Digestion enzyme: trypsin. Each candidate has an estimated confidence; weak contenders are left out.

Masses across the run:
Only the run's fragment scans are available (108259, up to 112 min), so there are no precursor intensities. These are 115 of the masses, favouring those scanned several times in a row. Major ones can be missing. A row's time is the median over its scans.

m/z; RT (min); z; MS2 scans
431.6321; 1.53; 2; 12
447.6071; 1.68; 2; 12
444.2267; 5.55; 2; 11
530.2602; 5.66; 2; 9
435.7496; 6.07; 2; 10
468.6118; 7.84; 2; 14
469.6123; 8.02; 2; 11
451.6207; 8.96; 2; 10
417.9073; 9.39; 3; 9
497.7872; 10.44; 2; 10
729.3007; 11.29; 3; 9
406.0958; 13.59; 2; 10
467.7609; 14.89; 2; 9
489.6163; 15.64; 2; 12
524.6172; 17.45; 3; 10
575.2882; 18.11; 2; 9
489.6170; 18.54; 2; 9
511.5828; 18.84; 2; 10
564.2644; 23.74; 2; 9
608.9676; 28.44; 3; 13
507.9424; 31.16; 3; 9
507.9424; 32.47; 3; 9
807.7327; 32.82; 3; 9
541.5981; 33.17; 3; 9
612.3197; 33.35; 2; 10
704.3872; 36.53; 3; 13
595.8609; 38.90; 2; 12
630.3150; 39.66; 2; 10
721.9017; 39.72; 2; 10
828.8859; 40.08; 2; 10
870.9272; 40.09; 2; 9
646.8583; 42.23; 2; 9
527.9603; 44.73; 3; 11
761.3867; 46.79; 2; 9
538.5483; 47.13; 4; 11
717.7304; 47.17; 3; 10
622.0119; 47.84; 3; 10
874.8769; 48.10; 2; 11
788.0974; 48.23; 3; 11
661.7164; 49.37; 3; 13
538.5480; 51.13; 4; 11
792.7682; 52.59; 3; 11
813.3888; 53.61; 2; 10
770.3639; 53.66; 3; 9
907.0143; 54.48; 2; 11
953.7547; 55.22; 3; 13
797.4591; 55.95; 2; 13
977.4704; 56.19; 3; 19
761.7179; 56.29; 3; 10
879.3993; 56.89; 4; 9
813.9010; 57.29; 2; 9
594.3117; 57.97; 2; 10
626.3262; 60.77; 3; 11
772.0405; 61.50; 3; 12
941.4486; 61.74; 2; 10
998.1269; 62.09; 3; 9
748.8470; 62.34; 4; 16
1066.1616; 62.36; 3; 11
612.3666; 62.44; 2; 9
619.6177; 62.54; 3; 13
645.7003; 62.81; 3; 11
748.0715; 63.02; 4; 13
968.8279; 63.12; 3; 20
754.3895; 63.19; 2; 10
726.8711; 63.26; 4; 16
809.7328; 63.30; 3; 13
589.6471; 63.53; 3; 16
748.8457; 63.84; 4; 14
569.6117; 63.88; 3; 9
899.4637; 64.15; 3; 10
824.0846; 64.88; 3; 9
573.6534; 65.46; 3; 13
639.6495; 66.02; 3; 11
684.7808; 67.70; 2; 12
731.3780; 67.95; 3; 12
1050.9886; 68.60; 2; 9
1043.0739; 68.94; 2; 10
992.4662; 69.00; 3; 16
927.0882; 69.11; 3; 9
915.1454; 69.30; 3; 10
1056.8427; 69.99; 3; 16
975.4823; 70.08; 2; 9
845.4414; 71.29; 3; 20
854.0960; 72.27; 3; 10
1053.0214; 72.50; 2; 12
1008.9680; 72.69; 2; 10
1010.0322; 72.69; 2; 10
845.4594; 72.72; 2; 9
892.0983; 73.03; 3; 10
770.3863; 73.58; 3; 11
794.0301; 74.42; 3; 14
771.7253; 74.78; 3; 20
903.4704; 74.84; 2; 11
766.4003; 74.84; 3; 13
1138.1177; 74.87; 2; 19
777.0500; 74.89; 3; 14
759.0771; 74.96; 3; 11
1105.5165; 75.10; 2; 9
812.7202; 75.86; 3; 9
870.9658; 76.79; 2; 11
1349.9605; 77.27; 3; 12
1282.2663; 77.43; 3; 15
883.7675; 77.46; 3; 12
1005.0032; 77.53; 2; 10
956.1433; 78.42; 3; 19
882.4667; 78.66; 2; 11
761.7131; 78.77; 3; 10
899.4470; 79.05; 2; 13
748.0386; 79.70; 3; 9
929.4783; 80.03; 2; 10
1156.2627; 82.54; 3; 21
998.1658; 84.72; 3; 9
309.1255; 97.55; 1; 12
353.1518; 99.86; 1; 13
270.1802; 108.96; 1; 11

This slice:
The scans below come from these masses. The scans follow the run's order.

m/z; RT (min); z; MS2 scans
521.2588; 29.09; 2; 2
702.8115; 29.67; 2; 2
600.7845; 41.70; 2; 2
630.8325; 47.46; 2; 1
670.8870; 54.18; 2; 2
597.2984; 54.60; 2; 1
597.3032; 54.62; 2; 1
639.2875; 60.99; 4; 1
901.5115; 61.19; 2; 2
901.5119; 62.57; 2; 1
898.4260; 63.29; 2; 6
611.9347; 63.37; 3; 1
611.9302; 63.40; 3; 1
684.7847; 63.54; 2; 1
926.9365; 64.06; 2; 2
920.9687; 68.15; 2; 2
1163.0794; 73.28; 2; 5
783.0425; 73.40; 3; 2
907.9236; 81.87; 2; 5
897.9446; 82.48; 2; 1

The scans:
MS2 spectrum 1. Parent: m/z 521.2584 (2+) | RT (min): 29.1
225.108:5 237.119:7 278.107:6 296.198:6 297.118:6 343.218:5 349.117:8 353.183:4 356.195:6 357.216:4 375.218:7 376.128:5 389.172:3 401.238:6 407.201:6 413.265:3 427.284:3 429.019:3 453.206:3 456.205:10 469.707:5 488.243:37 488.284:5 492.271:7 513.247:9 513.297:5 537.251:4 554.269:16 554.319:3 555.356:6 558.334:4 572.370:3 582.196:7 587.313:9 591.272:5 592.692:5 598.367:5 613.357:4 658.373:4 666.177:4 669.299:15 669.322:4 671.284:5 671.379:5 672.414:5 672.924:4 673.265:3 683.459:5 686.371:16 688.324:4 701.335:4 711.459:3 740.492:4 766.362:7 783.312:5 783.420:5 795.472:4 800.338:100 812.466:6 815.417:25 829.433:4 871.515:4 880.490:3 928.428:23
Matches:
- LKMDFMTR	99%
Fragment assignments: {"407.201": "y3", "554.269": "y4", "669.299": "y5", "800.338": "y6", "928.428": "y7", "488.243": "b4", "766.362": "b6", "537.251": "y4-NH3", "783.312": "y6-NH3", "456.205": "y7-NH3++", "356.195": "b3-NH3"}

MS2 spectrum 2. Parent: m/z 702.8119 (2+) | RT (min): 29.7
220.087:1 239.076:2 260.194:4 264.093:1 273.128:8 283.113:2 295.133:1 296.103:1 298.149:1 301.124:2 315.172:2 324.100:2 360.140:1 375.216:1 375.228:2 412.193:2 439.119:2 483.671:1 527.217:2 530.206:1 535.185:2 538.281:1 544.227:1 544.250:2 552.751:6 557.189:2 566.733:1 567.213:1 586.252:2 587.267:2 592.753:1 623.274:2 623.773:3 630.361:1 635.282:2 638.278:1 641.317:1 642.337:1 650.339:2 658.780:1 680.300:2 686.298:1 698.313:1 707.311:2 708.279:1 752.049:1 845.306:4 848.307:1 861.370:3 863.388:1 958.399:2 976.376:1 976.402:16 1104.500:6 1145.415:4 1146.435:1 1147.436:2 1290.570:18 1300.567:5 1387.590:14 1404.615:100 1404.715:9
Matches:
- NWKDYC(cam)YDLK	99%
Fragment assignments: {"260.194": "y2", "375.228": "y3", "538.281": "y4", "698.313": "y5", "861.370": "y6", "976.402": "y7", "1104.500": "y8", "552.751": "y8++", "1290.570": "y9", "301.124": "b2", "544.250": "b4", "707.311": "b5", "1145.415": "b8", "680.300": "y5-H2O", "958.399": "y7-H2O", "283.113": "b2-H2O", "412.193": "b3-NH3", "527.217": "b4-NH3", "273.128": "a2", "1404.615": "parent"}

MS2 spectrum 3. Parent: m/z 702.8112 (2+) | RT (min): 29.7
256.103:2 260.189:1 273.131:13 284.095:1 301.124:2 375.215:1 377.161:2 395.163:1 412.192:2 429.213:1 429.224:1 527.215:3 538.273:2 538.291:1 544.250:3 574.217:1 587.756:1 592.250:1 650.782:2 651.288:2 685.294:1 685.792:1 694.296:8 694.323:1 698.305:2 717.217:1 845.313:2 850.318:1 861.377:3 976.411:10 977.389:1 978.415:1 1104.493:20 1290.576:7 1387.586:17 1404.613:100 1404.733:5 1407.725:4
Same precursor as scan 2 and at about the same time. Recurring here: scan 2's b2, b4, y4, y5, y6, y7, y8 and y9.
Matches:
- NWKDYC(cam)YDLK	99%
Fragment assignments: {"538.291": "y4", "698.305": "y5", "861.377": "y6", "976.411": "y7", "1104.493": "y8", "1290.576": "y9", "301.124": "b2", "429.224": "b3", "544.250": "b4", "412.192": "b3-NH3", "527.215": "b4-NH3", "850.318": "b6-NH3", "273.131": "a2", "694.296": "parent-NH3++", "1404.613": "parent"}

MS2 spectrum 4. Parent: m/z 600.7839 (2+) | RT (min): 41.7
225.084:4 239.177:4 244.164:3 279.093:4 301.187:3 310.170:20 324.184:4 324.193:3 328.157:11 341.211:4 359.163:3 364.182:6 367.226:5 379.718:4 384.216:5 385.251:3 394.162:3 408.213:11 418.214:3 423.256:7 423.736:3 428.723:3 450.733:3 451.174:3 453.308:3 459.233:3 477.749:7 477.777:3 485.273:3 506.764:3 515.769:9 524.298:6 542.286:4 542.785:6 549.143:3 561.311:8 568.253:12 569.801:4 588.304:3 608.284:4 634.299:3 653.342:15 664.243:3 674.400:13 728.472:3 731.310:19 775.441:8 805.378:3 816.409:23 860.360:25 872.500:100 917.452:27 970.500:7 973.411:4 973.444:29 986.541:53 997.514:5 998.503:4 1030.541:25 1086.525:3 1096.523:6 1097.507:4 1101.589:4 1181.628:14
Matches:
- NLLEYC(cam)NFK	99%
Fragment assignments: {"568.253": "y4", "731.310": "y5", "860.360": "y6", "973.444": "y7", "1086.525": "y8", "324.193": "b3-NH3"}

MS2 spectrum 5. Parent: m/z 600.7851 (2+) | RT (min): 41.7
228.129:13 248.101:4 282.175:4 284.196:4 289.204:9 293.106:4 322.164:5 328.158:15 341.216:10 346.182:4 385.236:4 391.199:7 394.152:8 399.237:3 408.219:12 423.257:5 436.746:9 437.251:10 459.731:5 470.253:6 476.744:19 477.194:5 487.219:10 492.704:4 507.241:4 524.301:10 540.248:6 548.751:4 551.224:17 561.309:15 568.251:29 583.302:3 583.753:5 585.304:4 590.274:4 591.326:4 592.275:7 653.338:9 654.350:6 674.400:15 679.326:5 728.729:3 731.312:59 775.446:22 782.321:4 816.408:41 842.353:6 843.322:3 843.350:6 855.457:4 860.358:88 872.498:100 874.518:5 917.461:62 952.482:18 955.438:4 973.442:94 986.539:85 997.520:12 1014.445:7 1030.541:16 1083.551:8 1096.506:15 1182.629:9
The same precursor as scan 4 and at about the same time. Shared peaks include scan 4's y4, y5, y6 and y7.
Matches:
- NLLEYC(cam)NFK	99%
Fragment assignments: {"408.219": "y3", "568.251": "y4", "731.312": "y5", "860.358": "y6", "973.442": "y7", "487.219": "y7++", "228.129": "b2", "341.216": "b3", "470.253": "b4", "391.199": "y3-NH3", "551.224": "y4-NH3", "842.353": "y6-H2O", "843.322": "y6-NH3", "955.438": "y7-H2O", "592.275": "parent-NH3++"}

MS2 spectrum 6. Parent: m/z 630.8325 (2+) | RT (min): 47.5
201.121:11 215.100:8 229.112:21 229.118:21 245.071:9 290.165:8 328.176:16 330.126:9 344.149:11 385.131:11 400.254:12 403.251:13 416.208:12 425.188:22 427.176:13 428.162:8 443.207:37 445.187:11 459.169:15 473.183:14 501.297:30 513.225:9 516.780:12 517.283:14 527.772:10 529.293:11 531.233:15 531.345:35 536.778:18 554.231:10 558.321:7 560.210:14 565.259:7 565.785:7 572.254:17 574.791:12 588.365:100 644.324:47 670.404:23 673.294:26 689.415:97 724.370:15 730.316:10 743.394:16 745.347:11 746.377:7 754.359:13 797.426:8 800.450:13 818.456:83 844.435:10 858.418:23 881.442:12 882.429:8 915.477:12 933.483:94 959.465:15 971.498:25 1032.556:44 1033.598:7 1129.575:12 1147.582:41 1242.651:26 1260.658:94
Matches:
- IDVDETGKITGL	99%
Fragment assignments: {"290.165": "y3", "403.251": "y4", "531.345": "y5", "588.365": "y6", "689.415": "y7", "818.456": "y8", "933.483": "y9", "1032.556": "y10", "516.780": "y10++", "1147.582": "y11", "229.118": "b2", "443.207": "b4", "572.254": "b5", "673.294": "b6", "730.316": "b7", "858.418": "b8", "971.498": "b9", "536.778": "b10++", "1129.575": "b11", "800.450": "y8-H2O", "915.477": "y9-H2O", "565.785": "y11-NH3++", "554.231": "b5-H2O", "527.772": "b10-H2O++", "201.121": "a2", "1260.658": "parent", "215.100": "internal-DV", "330.126": "internal-DVD", "400.254": "internal-TGKI", "416.208": "internal-ETGK", "445.187": "internal-VDET", "459.169": "internal-DVDE", "517.283": "y10++ iso1"}

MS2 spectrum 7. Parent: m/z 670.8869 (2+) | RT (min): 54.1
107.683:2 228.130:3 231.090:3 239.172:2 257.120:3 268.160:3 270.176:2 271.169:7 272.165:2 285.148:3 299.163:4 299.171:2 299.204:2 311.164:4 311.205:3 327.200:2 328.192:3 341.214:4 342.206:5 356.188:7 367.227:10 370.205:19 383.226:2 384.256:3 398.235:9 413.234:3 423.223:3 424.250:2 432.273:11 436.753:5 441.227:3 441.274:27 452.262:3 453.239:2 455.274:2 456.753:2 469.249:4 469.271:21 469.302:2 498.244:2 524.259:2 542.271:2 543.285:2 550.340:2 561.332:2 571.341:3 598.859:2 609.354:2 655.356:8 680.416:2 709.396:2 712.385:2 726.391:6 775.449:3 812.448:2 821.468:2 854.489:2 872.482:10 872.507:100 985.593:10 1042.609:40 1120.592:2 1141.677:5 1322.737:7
Matches:
- GAAVGLPLTETLAK	99%
Fragment assignments: {"432.273": "y4", "561.332": "y5", "775.449": "y7", "872.507": "y8", "436.753": "y8++", "985.593": "y9", "1042.609": "y10", "1141.677": "y11", "571.341": "y11++", "299.171": "b4", "356.188": "b5", "469.271": "b6", "854.489": "y8-H2O", "341.214": "internal-AVGL"}

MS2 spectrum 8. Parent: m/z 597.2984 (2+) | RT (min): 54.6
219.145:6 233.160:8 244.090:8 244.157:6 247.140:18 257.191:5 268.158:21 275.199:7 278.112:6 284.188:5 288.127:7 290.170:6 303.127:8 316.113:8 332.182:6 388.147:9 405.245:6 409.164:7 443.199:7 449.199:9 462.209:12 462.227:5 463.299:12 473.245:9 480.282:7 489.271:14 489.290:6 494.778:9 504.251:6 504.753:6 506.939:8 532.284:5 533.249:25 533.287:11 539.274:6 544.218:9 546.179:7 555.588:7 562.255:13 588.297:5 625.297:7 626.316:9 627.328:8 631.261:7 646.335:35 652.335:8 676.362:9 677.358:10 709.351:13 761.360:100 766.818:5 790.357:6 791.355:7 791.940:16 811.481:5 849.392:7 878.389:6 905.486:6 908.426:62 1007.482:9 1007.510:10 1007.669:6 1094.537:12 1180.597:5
Matches:
- VSVFDLADEAK	99%
Fragment assignments: {"462.209": "y4", "533.249": "y5", "646.335": "y6", "761.360": "y7", "908.426": "y8", "1007.510": "y9", "504.251": "y9++", "1094.537": "y10", "268.158": "b3-H2O", "588.297": "parent-H2O++", "316.113": "internal-ADE", "449.199": "internal-SVFD", "504.753": "y9++ iso1"}

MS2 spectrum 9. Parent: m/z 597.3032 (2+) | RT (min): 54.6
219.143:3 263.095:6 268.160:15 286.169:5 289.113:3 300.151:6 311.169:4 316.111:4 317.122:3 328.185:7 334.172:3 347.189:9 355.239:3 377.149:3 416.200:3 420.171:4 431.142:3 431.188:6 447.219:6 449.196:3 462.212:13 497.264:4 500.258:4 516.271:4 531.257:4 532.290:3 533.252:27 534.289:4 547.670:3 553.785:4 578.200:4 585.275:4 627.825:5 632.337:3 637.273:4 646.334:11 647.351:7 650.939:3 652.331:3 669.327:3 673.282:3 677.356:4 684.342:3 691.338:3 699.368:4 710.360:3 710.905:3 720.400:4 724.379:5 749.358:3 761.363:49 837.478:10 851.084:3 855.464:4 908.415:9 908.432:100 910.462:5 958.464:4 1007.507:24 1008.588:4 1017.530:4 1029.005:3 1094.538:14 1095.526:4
Same precursor as scan 8 and at about the same time. Shared peaks include that scan's y4, y5, y6, y7, y8, y9 and y10.
Matches:
- VSVFDLADEAK	99%
Fragment assignments: {"347.189": "y3", "462.212": "y4", "533.252": "y5", "646.334": "y6", "761.363": "y7", "908.432": "y8", "1007.507": "y9", "1094.538": "y10", "286.169": "b3", "268.160": "b3-H2O", "300.151": "internal-DLA", "316.111": "internal-ADE", "334.172": "internal-SVF", "447.219": "internal-FDLA"}

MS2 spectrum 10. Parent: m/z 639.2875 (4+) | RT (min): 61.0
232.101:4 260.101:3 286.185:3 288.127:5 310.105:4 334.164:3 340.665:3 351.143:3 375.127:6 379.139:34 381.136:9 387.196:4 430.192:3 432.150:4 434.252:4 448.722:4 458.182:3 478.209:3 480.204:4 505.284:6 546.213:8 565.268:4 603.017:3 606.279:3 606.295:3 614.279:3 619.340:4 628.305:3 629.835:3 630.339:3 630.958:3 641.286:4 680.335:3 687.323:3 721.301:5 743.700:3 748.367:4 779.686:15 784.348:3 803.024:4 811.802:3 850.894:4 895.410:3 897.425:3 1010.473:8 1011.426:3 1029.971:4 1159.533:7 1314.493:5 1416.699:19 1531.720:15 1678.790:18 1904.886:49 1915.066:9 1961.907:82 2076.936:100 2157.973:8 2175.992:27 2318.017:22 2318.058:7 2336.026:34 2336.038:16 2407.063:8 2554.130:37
Matches:
- FAC(cam)VDGPEFDGHLVDFDQAMKR	99%
Fragment assignments: {"434.252": "y3", "505.284": "y4", "748.367": "y6", "1010.473": "y8", "680.335": "y11++", "1416.699": "y12", "1531.720": "y13", "1678.790": "y14", "1904.886": "y16", "1961.907": "y17", "2076.936": "y18", "2175.992": "y19", "2336.038": "y20", "2407.063": "y21", "803.024": "y21+++", "379.139": "b3", "478.209": "b4", "286.185": "y2-NH3", "895.410": "y15-H2O++", "1029.971": "y18-H2O++", "2157.973": "y19-H2O", "2318.017": "y20-H2O", "1314.493": "b12-H2O", "351.143": "a3", "2554.130": "parent", "432.150": "internal-C(cam)VDG", "546.213": "internal-PEFDG"}

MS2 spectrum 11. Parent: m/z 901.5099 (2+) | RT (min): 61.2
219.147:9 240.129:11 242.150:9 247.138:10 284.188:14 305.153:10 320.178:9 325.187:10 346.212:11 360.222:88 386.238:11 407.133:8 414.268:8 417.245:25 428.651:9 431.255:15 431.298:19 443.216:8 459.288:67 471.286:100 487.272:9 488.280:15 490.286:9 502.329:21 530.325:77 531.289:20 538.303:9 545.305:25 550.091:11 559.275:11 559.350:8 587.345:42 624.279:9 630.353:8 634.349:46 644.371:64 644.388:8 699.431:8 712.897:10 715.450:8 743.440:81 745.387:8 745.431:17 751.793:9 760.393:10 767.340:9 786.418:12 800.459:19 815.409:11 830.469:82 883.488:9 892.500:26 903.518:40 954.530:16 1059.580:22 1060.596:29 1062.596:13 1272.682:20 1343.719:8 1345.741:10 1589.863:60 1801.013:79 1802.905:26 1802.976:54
Matches:
- LVFVAGGVGTAPVYPQVK	99%
Fragment assignments: {"471.286": "y4", "634.349": "y5", "830.469": "y7", "1059.580": "y10", "1272.682": "y13", "1343.719": "y14", "1589.863": "y16", "360.222": "b3", "459.288": "b4", "530.325": "b5", "587.345": "b6", "644.371": "b7", "743.440": "b8", "800.459": "b9", "712.897": "y15-H2O++", "786.418": "y16-H2O++", "883.488": "b10-H2O", "954.530": "b11-H2O", "431.298": "a4", "892.500": "parent-H2O++", "417.245": "internal-VFVA"}

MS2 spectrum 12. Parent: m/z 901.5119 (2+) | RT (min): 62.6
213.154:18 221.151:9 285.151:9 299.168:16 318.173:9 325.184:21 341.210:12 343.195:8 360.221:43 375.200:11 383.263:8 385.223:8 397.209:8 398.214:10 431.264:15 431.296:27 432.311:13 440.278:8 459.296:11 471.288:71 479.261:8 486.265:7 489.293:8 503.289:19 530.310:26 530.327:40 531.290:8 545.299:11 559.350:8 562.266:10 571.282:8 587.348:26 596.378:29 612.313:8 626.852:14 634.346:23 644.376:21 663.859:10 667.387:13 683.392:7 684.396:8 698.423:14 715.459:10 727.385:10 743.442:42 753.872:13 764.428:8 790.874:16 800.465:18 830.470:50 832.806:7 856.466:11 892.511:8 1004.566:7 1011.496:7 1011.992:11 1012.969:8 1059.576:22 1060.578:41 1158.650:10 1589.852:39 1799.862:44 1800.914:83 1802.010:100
Same precursor as scan 11. Shared peaks include scan 11's b7, b8, b9, y4, y5, y7, y10 and y16.
Matches:
- LVFVAGGVGTAPVYPQVK	99%
Fragment assignments: {"471.288": "y4", "634.346": "y5", "830.470": "y7", "1059.576": "y10", "1158.650": "y11", "1589.852": "y16", "213.154": "b2", "360.221": "b3", "459.296": "b4", "530.327": "b5", "587.348": "b6", "644.376": "b7", "743.442": "b8", "800.465": "b9", "663.859": "y14-NH3++", "431.296": "a4", "892.511": "parent-H2O++", "1802.010": "parent", "285.151": "internal-VAGG", "325.184": "internal-PQV", "375.200": "internal-FVAG"}

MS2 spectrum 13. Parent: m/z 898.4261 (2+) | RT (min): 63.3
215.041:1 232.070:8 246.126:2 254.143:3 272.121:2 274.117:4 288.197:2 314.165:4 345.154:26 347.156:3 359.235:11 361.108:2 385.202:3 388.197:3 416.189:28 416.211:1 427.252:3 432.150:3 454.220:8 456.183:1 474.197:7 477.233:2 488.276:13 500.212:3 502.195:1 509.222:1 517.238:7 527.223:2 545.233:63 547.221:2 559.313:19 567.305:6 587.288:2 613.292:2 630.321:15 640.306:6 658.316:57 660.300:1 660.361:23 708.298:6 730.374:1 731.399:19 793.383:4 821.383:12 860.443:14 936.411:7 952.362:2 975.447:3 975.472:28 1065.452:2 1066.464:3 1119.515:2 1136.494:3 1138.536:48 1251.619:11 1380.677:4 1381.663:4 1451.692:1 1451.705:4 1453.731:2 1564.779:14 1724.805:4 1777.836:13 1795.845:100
Matches:
- AC(cam)IAEIYDEATAEAIR	99%
Fragment assignments: {"359.235": "y3", "488.276": "y4", "559.313": "y5", "660.361": "y6", "731.399": "y7", "860.443": "y8", "975.472": "y9", "1138.536": "y10", "1251.619": "y11", "1380.677": "y12", "1451.705": "y13", "1564.779": "y14", "1724.805": "y15", "345.154": "b3", "416.189": "b4", "545.233": "b5", "658.316": "b6", "821.383": "b7", "936.411": "b8", "1065.452": "b9", "1136.494": "b10", "527.223": "b5-H2O", "640.306": "b6-H2O", "388.197": "a4", "517.238": "a5", "630.321": "a6", "793.383": "a7", "1795.845": "parent", "272.121": "internal-AEA", "427.252": "internal-IAEI", "474.197": "internal-C(cam)IAE", "477.233": "internal-AEIY", "1066.464": "b9 iso1"}

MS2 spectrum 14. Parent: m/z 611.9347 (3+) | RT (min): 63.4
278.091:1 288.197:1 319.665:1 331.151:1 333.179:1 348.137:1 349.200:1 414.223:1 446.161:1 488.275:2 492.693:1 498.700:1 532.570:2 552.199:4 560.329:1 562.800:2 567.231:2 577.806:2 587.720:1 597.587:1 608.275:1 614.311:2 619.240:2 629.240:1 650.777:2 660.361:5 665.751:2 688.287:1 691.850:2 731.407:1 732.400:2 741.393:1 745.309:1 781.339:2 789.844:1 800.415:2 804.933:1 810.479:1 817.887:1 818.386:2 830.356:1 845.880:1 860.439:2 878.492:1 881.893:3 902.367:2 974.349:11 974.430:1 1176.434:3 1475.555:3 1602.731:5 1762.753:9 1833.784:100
Matches:
- AC(cam)IAEIYDEATAEAIR, carrying a calcium ion in place of two protons (+37.947 Da) at an undetermined site	40%
Fragment assignments: {"288.197": "y2", "488.275": "y4", "660.361": "y6", "731.407": "y7", "860.439": "y8", "745.309": "y13++", "1602.731": "y14", "1762.753": "y15", "881.893": "y15++", "974.349": "b8", "1475.555": "b13", "1833.784": "parent"}

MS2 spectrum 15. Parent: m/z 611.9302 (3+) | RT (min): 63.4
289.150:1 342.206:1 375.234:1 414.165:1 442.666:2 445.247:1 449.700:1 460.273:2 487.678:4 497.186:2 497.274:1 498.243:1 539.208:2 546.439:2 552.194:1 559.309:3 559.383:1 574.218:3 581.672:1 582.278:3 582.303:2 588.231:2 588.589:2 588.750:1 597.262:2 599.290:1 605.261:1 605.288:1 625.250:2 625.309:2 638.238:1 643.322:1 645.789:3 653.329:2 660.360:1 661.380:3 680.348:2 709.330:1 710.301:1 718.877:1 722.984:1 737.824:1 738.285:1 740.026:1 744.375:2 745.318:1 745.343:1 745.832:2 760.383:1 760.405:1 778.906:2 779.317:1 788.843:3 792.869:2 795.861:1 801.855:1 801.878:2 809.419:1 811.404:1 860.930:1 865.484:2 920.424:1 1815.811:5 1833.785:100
Matches:
- AC(cam)IAEIYDEATAEAIR + a calcium ion in place of two protons (+37.947 Da) (site open)	40%
Fragment assignments: {"559.309": "y5", "660.360": "y6", "449.700": "y8++", "588.750": "y10++", "745.318": "y13++", "801.878": "y14++", "342.206": "y3-NH3", "792.869": "y14-H2O++", "1833.785": "parent"}

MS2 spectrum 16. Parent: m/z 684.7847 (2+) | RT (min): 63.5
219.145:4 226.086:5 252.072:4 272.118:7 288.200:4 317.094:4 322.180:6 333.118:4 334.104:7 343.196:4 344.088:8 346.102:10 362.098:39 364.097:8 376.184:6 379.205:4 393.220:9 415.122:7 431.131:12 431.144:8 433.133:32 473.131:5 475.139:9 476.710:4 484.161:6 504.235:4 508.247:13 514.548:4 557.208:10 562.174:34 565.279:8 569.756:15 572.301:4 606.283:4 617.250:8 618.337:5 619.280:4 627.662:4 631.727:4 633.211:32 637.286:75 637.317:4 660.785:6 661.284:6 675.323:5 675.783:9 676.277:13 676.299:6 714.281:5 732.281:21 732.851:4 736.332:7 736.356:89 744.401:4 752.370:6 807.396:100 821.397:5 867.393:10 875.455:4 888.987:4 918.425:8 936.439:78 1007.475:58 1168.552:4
Matches:
- DDMAEAVEDAFR	99%
Fragment assignments: {"322.180": "y2", "393.220": "y3", "508.247": "y4", "637.286": "y5", "736.356": "y6", "807.396": "y7", "936.439": "y8", "1007.475": "y9", "504.235": "y9++", "569.756": "y10++", "362.098": "b3", "433.133": "b4", "562.174": "b5", "633.211": "b6", "732.281": "b7", "619.280": "y5-H2O", "918.425": "y8-H2O", "344.088": "b3-H2O", "415.122": "b4-H2O", "334.104": "a3", "675.783": "parent-H2O++", "676.277": "parent-NH3++"}

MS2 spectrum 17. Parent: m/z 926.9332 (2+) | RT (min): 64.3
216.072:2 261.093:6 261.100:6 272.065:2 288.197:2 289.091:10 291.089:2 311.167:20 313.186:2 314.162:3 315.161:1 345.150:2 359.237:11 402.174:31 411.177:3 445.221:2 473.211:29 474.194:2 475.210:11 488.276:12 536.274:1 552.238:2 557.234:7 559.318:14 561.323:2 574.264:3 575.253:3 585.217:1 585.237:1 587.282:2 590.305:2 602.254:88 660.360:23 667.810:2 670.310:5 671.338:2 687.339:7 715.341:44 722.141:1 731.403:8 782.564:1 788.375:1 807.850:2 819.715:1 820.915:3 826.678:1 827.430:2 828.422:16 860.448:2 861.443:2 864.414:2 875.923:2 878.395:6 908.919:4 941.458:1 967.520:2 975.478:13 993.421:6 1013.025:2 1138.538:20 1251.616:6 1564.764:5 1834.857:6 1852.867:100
Against scan 13, the neutral mass is about 57.01 Da heavier. Recurring here: scan 13's y5, y6, y7, y8, y9, y10, y11 and y14. Shifted by that mass: scan 13's b3 to 402.174, b4 to 473.211, b5 to 602.254, b6 to 715.341, b7 to 878.395.
Matches:
- (cam)-AC(cam)IAEIYDEATAEAIR	90%
Fragment assignments: {"288.197": "y2", "359.237": "y3", "488.276": "y4", "559.318": "y5", "660.360": "y6", "731.403": "y7", "860.448": "y8", "975.478": "y9", "1138.538": "y10", "1251.616": "y11", "1564.764": "y14", "289.091": "b2", "402.174": "b3", "473.211": "b4", "602.254": "b5", "715.341": "b6", "878.395": "b7", "993.421": "b8", "261.100": "a2", "445.221": "a4", "687.339": "a6", "474.194": "internal-C(cam)IAE"}

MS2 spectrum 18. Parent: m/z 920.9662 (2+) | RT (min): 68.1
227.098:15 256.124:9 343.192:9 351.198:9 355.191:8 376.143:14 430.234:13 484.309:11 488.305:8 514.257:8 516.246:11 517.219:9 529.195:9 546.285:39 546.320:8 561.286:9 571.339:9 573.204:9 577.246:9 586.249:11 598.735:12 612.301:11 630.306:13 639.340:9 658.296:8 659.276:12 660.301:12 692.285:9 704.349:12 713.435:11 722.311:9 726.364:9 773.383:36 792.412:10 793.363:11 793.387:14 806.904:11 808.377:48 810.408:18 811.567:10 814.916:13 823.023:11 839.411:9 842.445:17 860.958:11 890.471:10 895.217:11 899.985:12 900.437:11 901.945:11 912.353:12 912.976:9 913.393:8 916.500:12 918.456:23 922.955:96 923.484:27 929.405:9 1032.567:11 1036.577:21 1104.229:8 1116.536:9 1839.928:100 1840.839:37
Matches:
- IDVESNFILTYGENVK	90%
Fragment assignments: {"546.285": "y5", "810.408": "y7", "923.484": "y8", "1036.577": "y9", "806.904": "y14++", "658.296": "b6", "918.456": "b8", "343.192": "y3-NH3", "793.363": "y7-NH3", "900.437": "b8-H2O", "630.306": "a6"}

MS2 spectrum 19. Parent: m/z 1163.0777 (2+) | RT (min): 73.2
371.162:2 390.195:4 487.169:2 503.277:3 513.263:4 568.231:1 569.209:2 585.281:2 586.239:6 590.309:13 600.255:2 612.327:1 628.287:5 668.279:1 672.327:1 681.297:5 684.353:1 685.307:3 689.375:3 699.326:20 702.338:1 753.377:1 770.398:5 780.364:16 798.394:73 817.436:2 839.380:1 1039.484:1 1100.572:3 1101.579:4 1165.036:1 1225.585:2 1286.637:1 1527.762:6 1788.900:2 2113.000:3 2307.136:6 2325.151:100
Matches:
- IVNGEDAVPGSWPWQVSLQDK	99%
Fragment assignments: {"390.195": "y3", "503.277": "y4", "590.309": "y5", "689.375": "y6", "817.436": "y7", "1100.572": "y9", "1286.637": "y10", "1527.762": "y13", "2113.000": "y19", "513.263": "b5", "628.287": "b6", "699.326": "b7", "798.394": "b8", "1039.484": "b11", "1225.585": "b12", "770.398": "a8"}

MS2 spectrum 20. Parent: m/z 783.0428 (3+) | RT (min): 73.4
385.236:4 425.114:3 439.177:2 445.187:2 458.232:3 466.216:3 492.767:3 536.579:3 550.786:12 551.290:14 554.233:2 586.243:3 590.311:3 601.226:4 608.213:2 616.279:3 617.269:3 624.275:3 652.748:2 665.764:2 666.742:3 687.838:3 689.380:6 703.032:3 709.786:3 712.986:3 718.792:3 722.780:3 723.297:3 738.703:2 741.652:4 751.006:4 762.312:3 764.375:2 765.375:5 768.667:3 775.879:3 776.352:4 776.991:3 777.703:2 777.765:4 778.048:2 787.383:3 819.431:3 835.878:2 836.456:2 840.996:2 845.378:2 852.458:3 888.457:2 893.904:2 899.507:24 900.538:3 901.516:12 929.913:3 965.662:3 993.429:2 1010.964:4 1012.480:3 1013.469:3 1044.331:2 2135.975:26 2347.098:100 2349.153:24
Matches:
- IVNGEDAVPGSWPWQVSLQDK and a sodium ion in place of a proton (+21.982 Da), position not fixed by the fragments	40%
Fragment assignments: {"590.311": "y5", "689.380": "y6", "550.786": "y9++", "764.375": "y13++", "1010.964": "y18++", "551.290": "y9++ iso1"}

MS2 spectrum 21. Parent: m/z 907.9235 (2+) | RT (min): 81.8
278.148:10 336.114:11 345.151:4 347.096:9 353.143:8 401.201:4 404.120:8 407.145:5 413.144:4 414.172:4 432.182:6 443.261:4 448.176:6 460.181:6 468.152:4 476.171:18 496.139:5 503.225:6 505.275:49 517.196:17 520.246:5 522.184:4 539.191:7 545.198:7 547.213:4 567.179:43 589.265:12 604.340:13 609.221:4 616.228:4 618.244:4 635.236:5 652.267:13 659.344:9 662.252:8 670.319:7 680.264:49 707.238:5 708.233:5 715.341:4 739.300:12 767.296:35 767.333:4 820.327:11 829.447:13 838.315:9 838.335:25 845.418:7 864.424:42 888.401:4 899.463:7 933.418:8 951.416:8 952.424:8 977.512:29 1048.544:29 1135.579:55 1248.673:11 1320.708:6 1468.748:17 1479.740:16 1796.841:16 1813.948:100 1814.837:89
Matches:
- GYDC(cam)ALSAIEMVNLMK	99%
Fragment assignments: {"278.148": "y2", "505.275": "y4", "604.340": "y5", "864.424": "y7", "977.512": "y8", "1048.544": "y9", "1135.579": "y10", "1248.673": "y11", "1479.740": "y13", "336.114": "b3", "496.139": "b4", "567.179": "b5", "680.264": "b6", "767.296": "b7", "838.335": "b8", "951.416": "b9", "662.252": "b6-H2O", "820.327": "b8-H2O", "933.418": "b9-H2O", "468.152": "a4", "539.191": "a5", "652.267": "a6", "739.300": "a7", "1814.837": "parent", "401.201": "internal-SAIE", "460.181": "internal-DC(cam)AL", "952.424": "b9 iso1"}

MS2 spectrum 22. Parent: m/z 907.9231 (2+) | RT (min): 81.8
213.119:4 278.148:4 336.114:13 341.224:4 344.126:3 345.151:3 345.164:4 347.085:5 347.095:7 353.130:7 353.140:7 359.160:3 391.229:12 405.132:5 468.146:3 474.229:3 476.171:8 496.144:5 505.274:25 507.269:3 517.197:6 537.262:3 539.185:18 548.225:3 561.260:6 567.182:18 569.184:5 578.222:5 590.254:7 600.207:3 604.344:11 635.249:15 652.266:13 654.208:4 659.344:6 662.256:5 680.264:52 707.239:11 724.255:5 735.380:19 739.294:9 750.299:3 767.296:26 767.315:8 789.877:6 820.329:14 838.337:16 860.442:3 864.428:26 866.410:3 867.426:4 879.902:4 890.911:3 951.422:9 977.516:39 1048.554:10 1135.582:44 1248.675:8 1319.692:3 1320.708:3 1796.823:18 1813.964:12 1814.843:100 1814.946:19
Same precursor as scan 21 and at about the same time. Recurring here: that scan's y2, y4, y5, y7, y8, y9, y10 and y11.
Matches:
- GYDC(cam)ALSAIEMVNLMK	99%
Fragment assignments: {"278.148": "y2", "391.229": "y3", "505.274": "y4", "604.344": "y5", "735.380": "y6", "864.428": "y7", "977.516": "y8", "1048.554": "y9", "1135.582": "y10", "1248.675": "y11", "1319.692": "y12", "336.114": "b3", "496.144": "b4", "567.182": "b5", "680.264": "b6", "767.296": "b7", "838.337": "b8", "951.422": "b9", "662.256": "b6-H2O", "820.329": "b8-H2O", "539.185": "a5", "652.266": "a6", "1814.843": "parent"}

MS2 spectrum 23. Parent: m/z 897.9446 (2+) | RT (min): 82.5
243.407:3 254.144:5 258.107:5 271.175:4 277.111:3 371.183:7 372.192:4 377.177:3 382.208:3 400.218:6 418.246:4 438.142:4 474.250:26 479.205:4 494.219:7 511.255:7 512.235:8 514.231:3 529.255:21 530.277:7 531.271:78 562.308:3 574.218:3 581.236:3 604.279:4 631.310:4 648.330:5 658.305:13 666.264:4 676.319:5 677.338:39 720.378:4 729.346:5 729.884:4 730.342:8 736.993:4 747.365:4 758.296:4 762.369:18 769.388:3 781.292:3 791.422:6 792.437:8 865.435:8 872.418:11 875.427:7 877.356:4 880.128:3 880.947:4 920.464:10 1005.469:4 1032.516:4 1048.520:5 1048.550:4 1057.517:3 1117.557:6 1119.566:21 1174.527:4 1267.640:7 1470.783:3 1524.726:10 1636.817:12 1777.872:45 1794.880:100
Matches:
- GTLQEFAQELFGPETK	99%
Fragment assignments: {"474.250": "y4", "531.271": "y5", "791.422": "y7", "920.464": "y8", "1048.520": "y9", "1119.566": "y10", "762.369": "y13++", "1636.817": "y14", "400.218": "b4", "529.255": "b5", "676.319": "b6", "747.365": "b7", "875.427": "b8", "1117.557": "b10", "254.144": "b3-H2O", "382.208": "b4-H2O", "511.255": "b5-H2O", "512.235": "b5-NH3", "658.305": "b6-H2O", "729.346": "b7-H2O", "730.342": "b7-NH3", "648.330": "a6", "1794.880": "parent"}

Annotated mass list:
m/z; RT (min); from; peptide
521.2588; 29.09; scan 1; LKMDFMTR
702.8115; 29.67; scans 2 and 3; NWKDYC(cam)YDLK
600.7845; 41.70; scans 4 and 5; NLLEYC(cam)NFK
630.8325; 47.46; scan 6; IDVDETGKITGL
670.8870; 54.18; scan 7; GAAVGLPLTETLAK
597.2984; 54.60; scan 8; VSVFDLADEAK
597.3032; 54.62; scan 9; VSVFDLADEAK
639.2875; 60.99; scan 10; FAC(cam)VDGPEFDGHLVDFDQAMKR
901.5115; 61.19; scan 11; LVFVAGGVGTAPVYPQVK
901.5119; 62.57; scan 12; LVFVAGGVGTAPVYPQVK
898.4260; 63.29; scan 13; AC(cam)IAEIYDEATAEAIR
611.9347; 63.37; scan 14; AC(cam)IAEIYDEATAEAIR and a calcium ion in place of two protons (+37.947 Da), position not fixed by the fragments (only a guess)
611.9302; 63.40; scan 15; AC(cam)IAEIYDEATAEAIR, carrying a calcium ion in place of two protons (+37.947 Da) at an undetermined site (only a guess)
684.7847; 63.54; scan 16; DDMAEAVEDAFR
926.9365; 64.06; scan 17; (cam)-AC(cam)IAEIYDEATAEAIR
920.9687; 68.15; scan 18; IDVESNFILTYGENVK
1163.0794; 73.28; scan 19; IVNGEDAVPGSWPWQVSLQDK
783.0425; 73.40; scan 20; IVNGEDAVPGSWPWQVSLQDK and a sodium ion in place of a proton (+21.982 Da), position not fixed by the fragments (only a guess)
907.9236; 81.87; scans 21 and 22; GYDC(cam)ALSAIEMVNLMK
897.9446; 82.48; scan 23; GTLQEFAQELFGPETK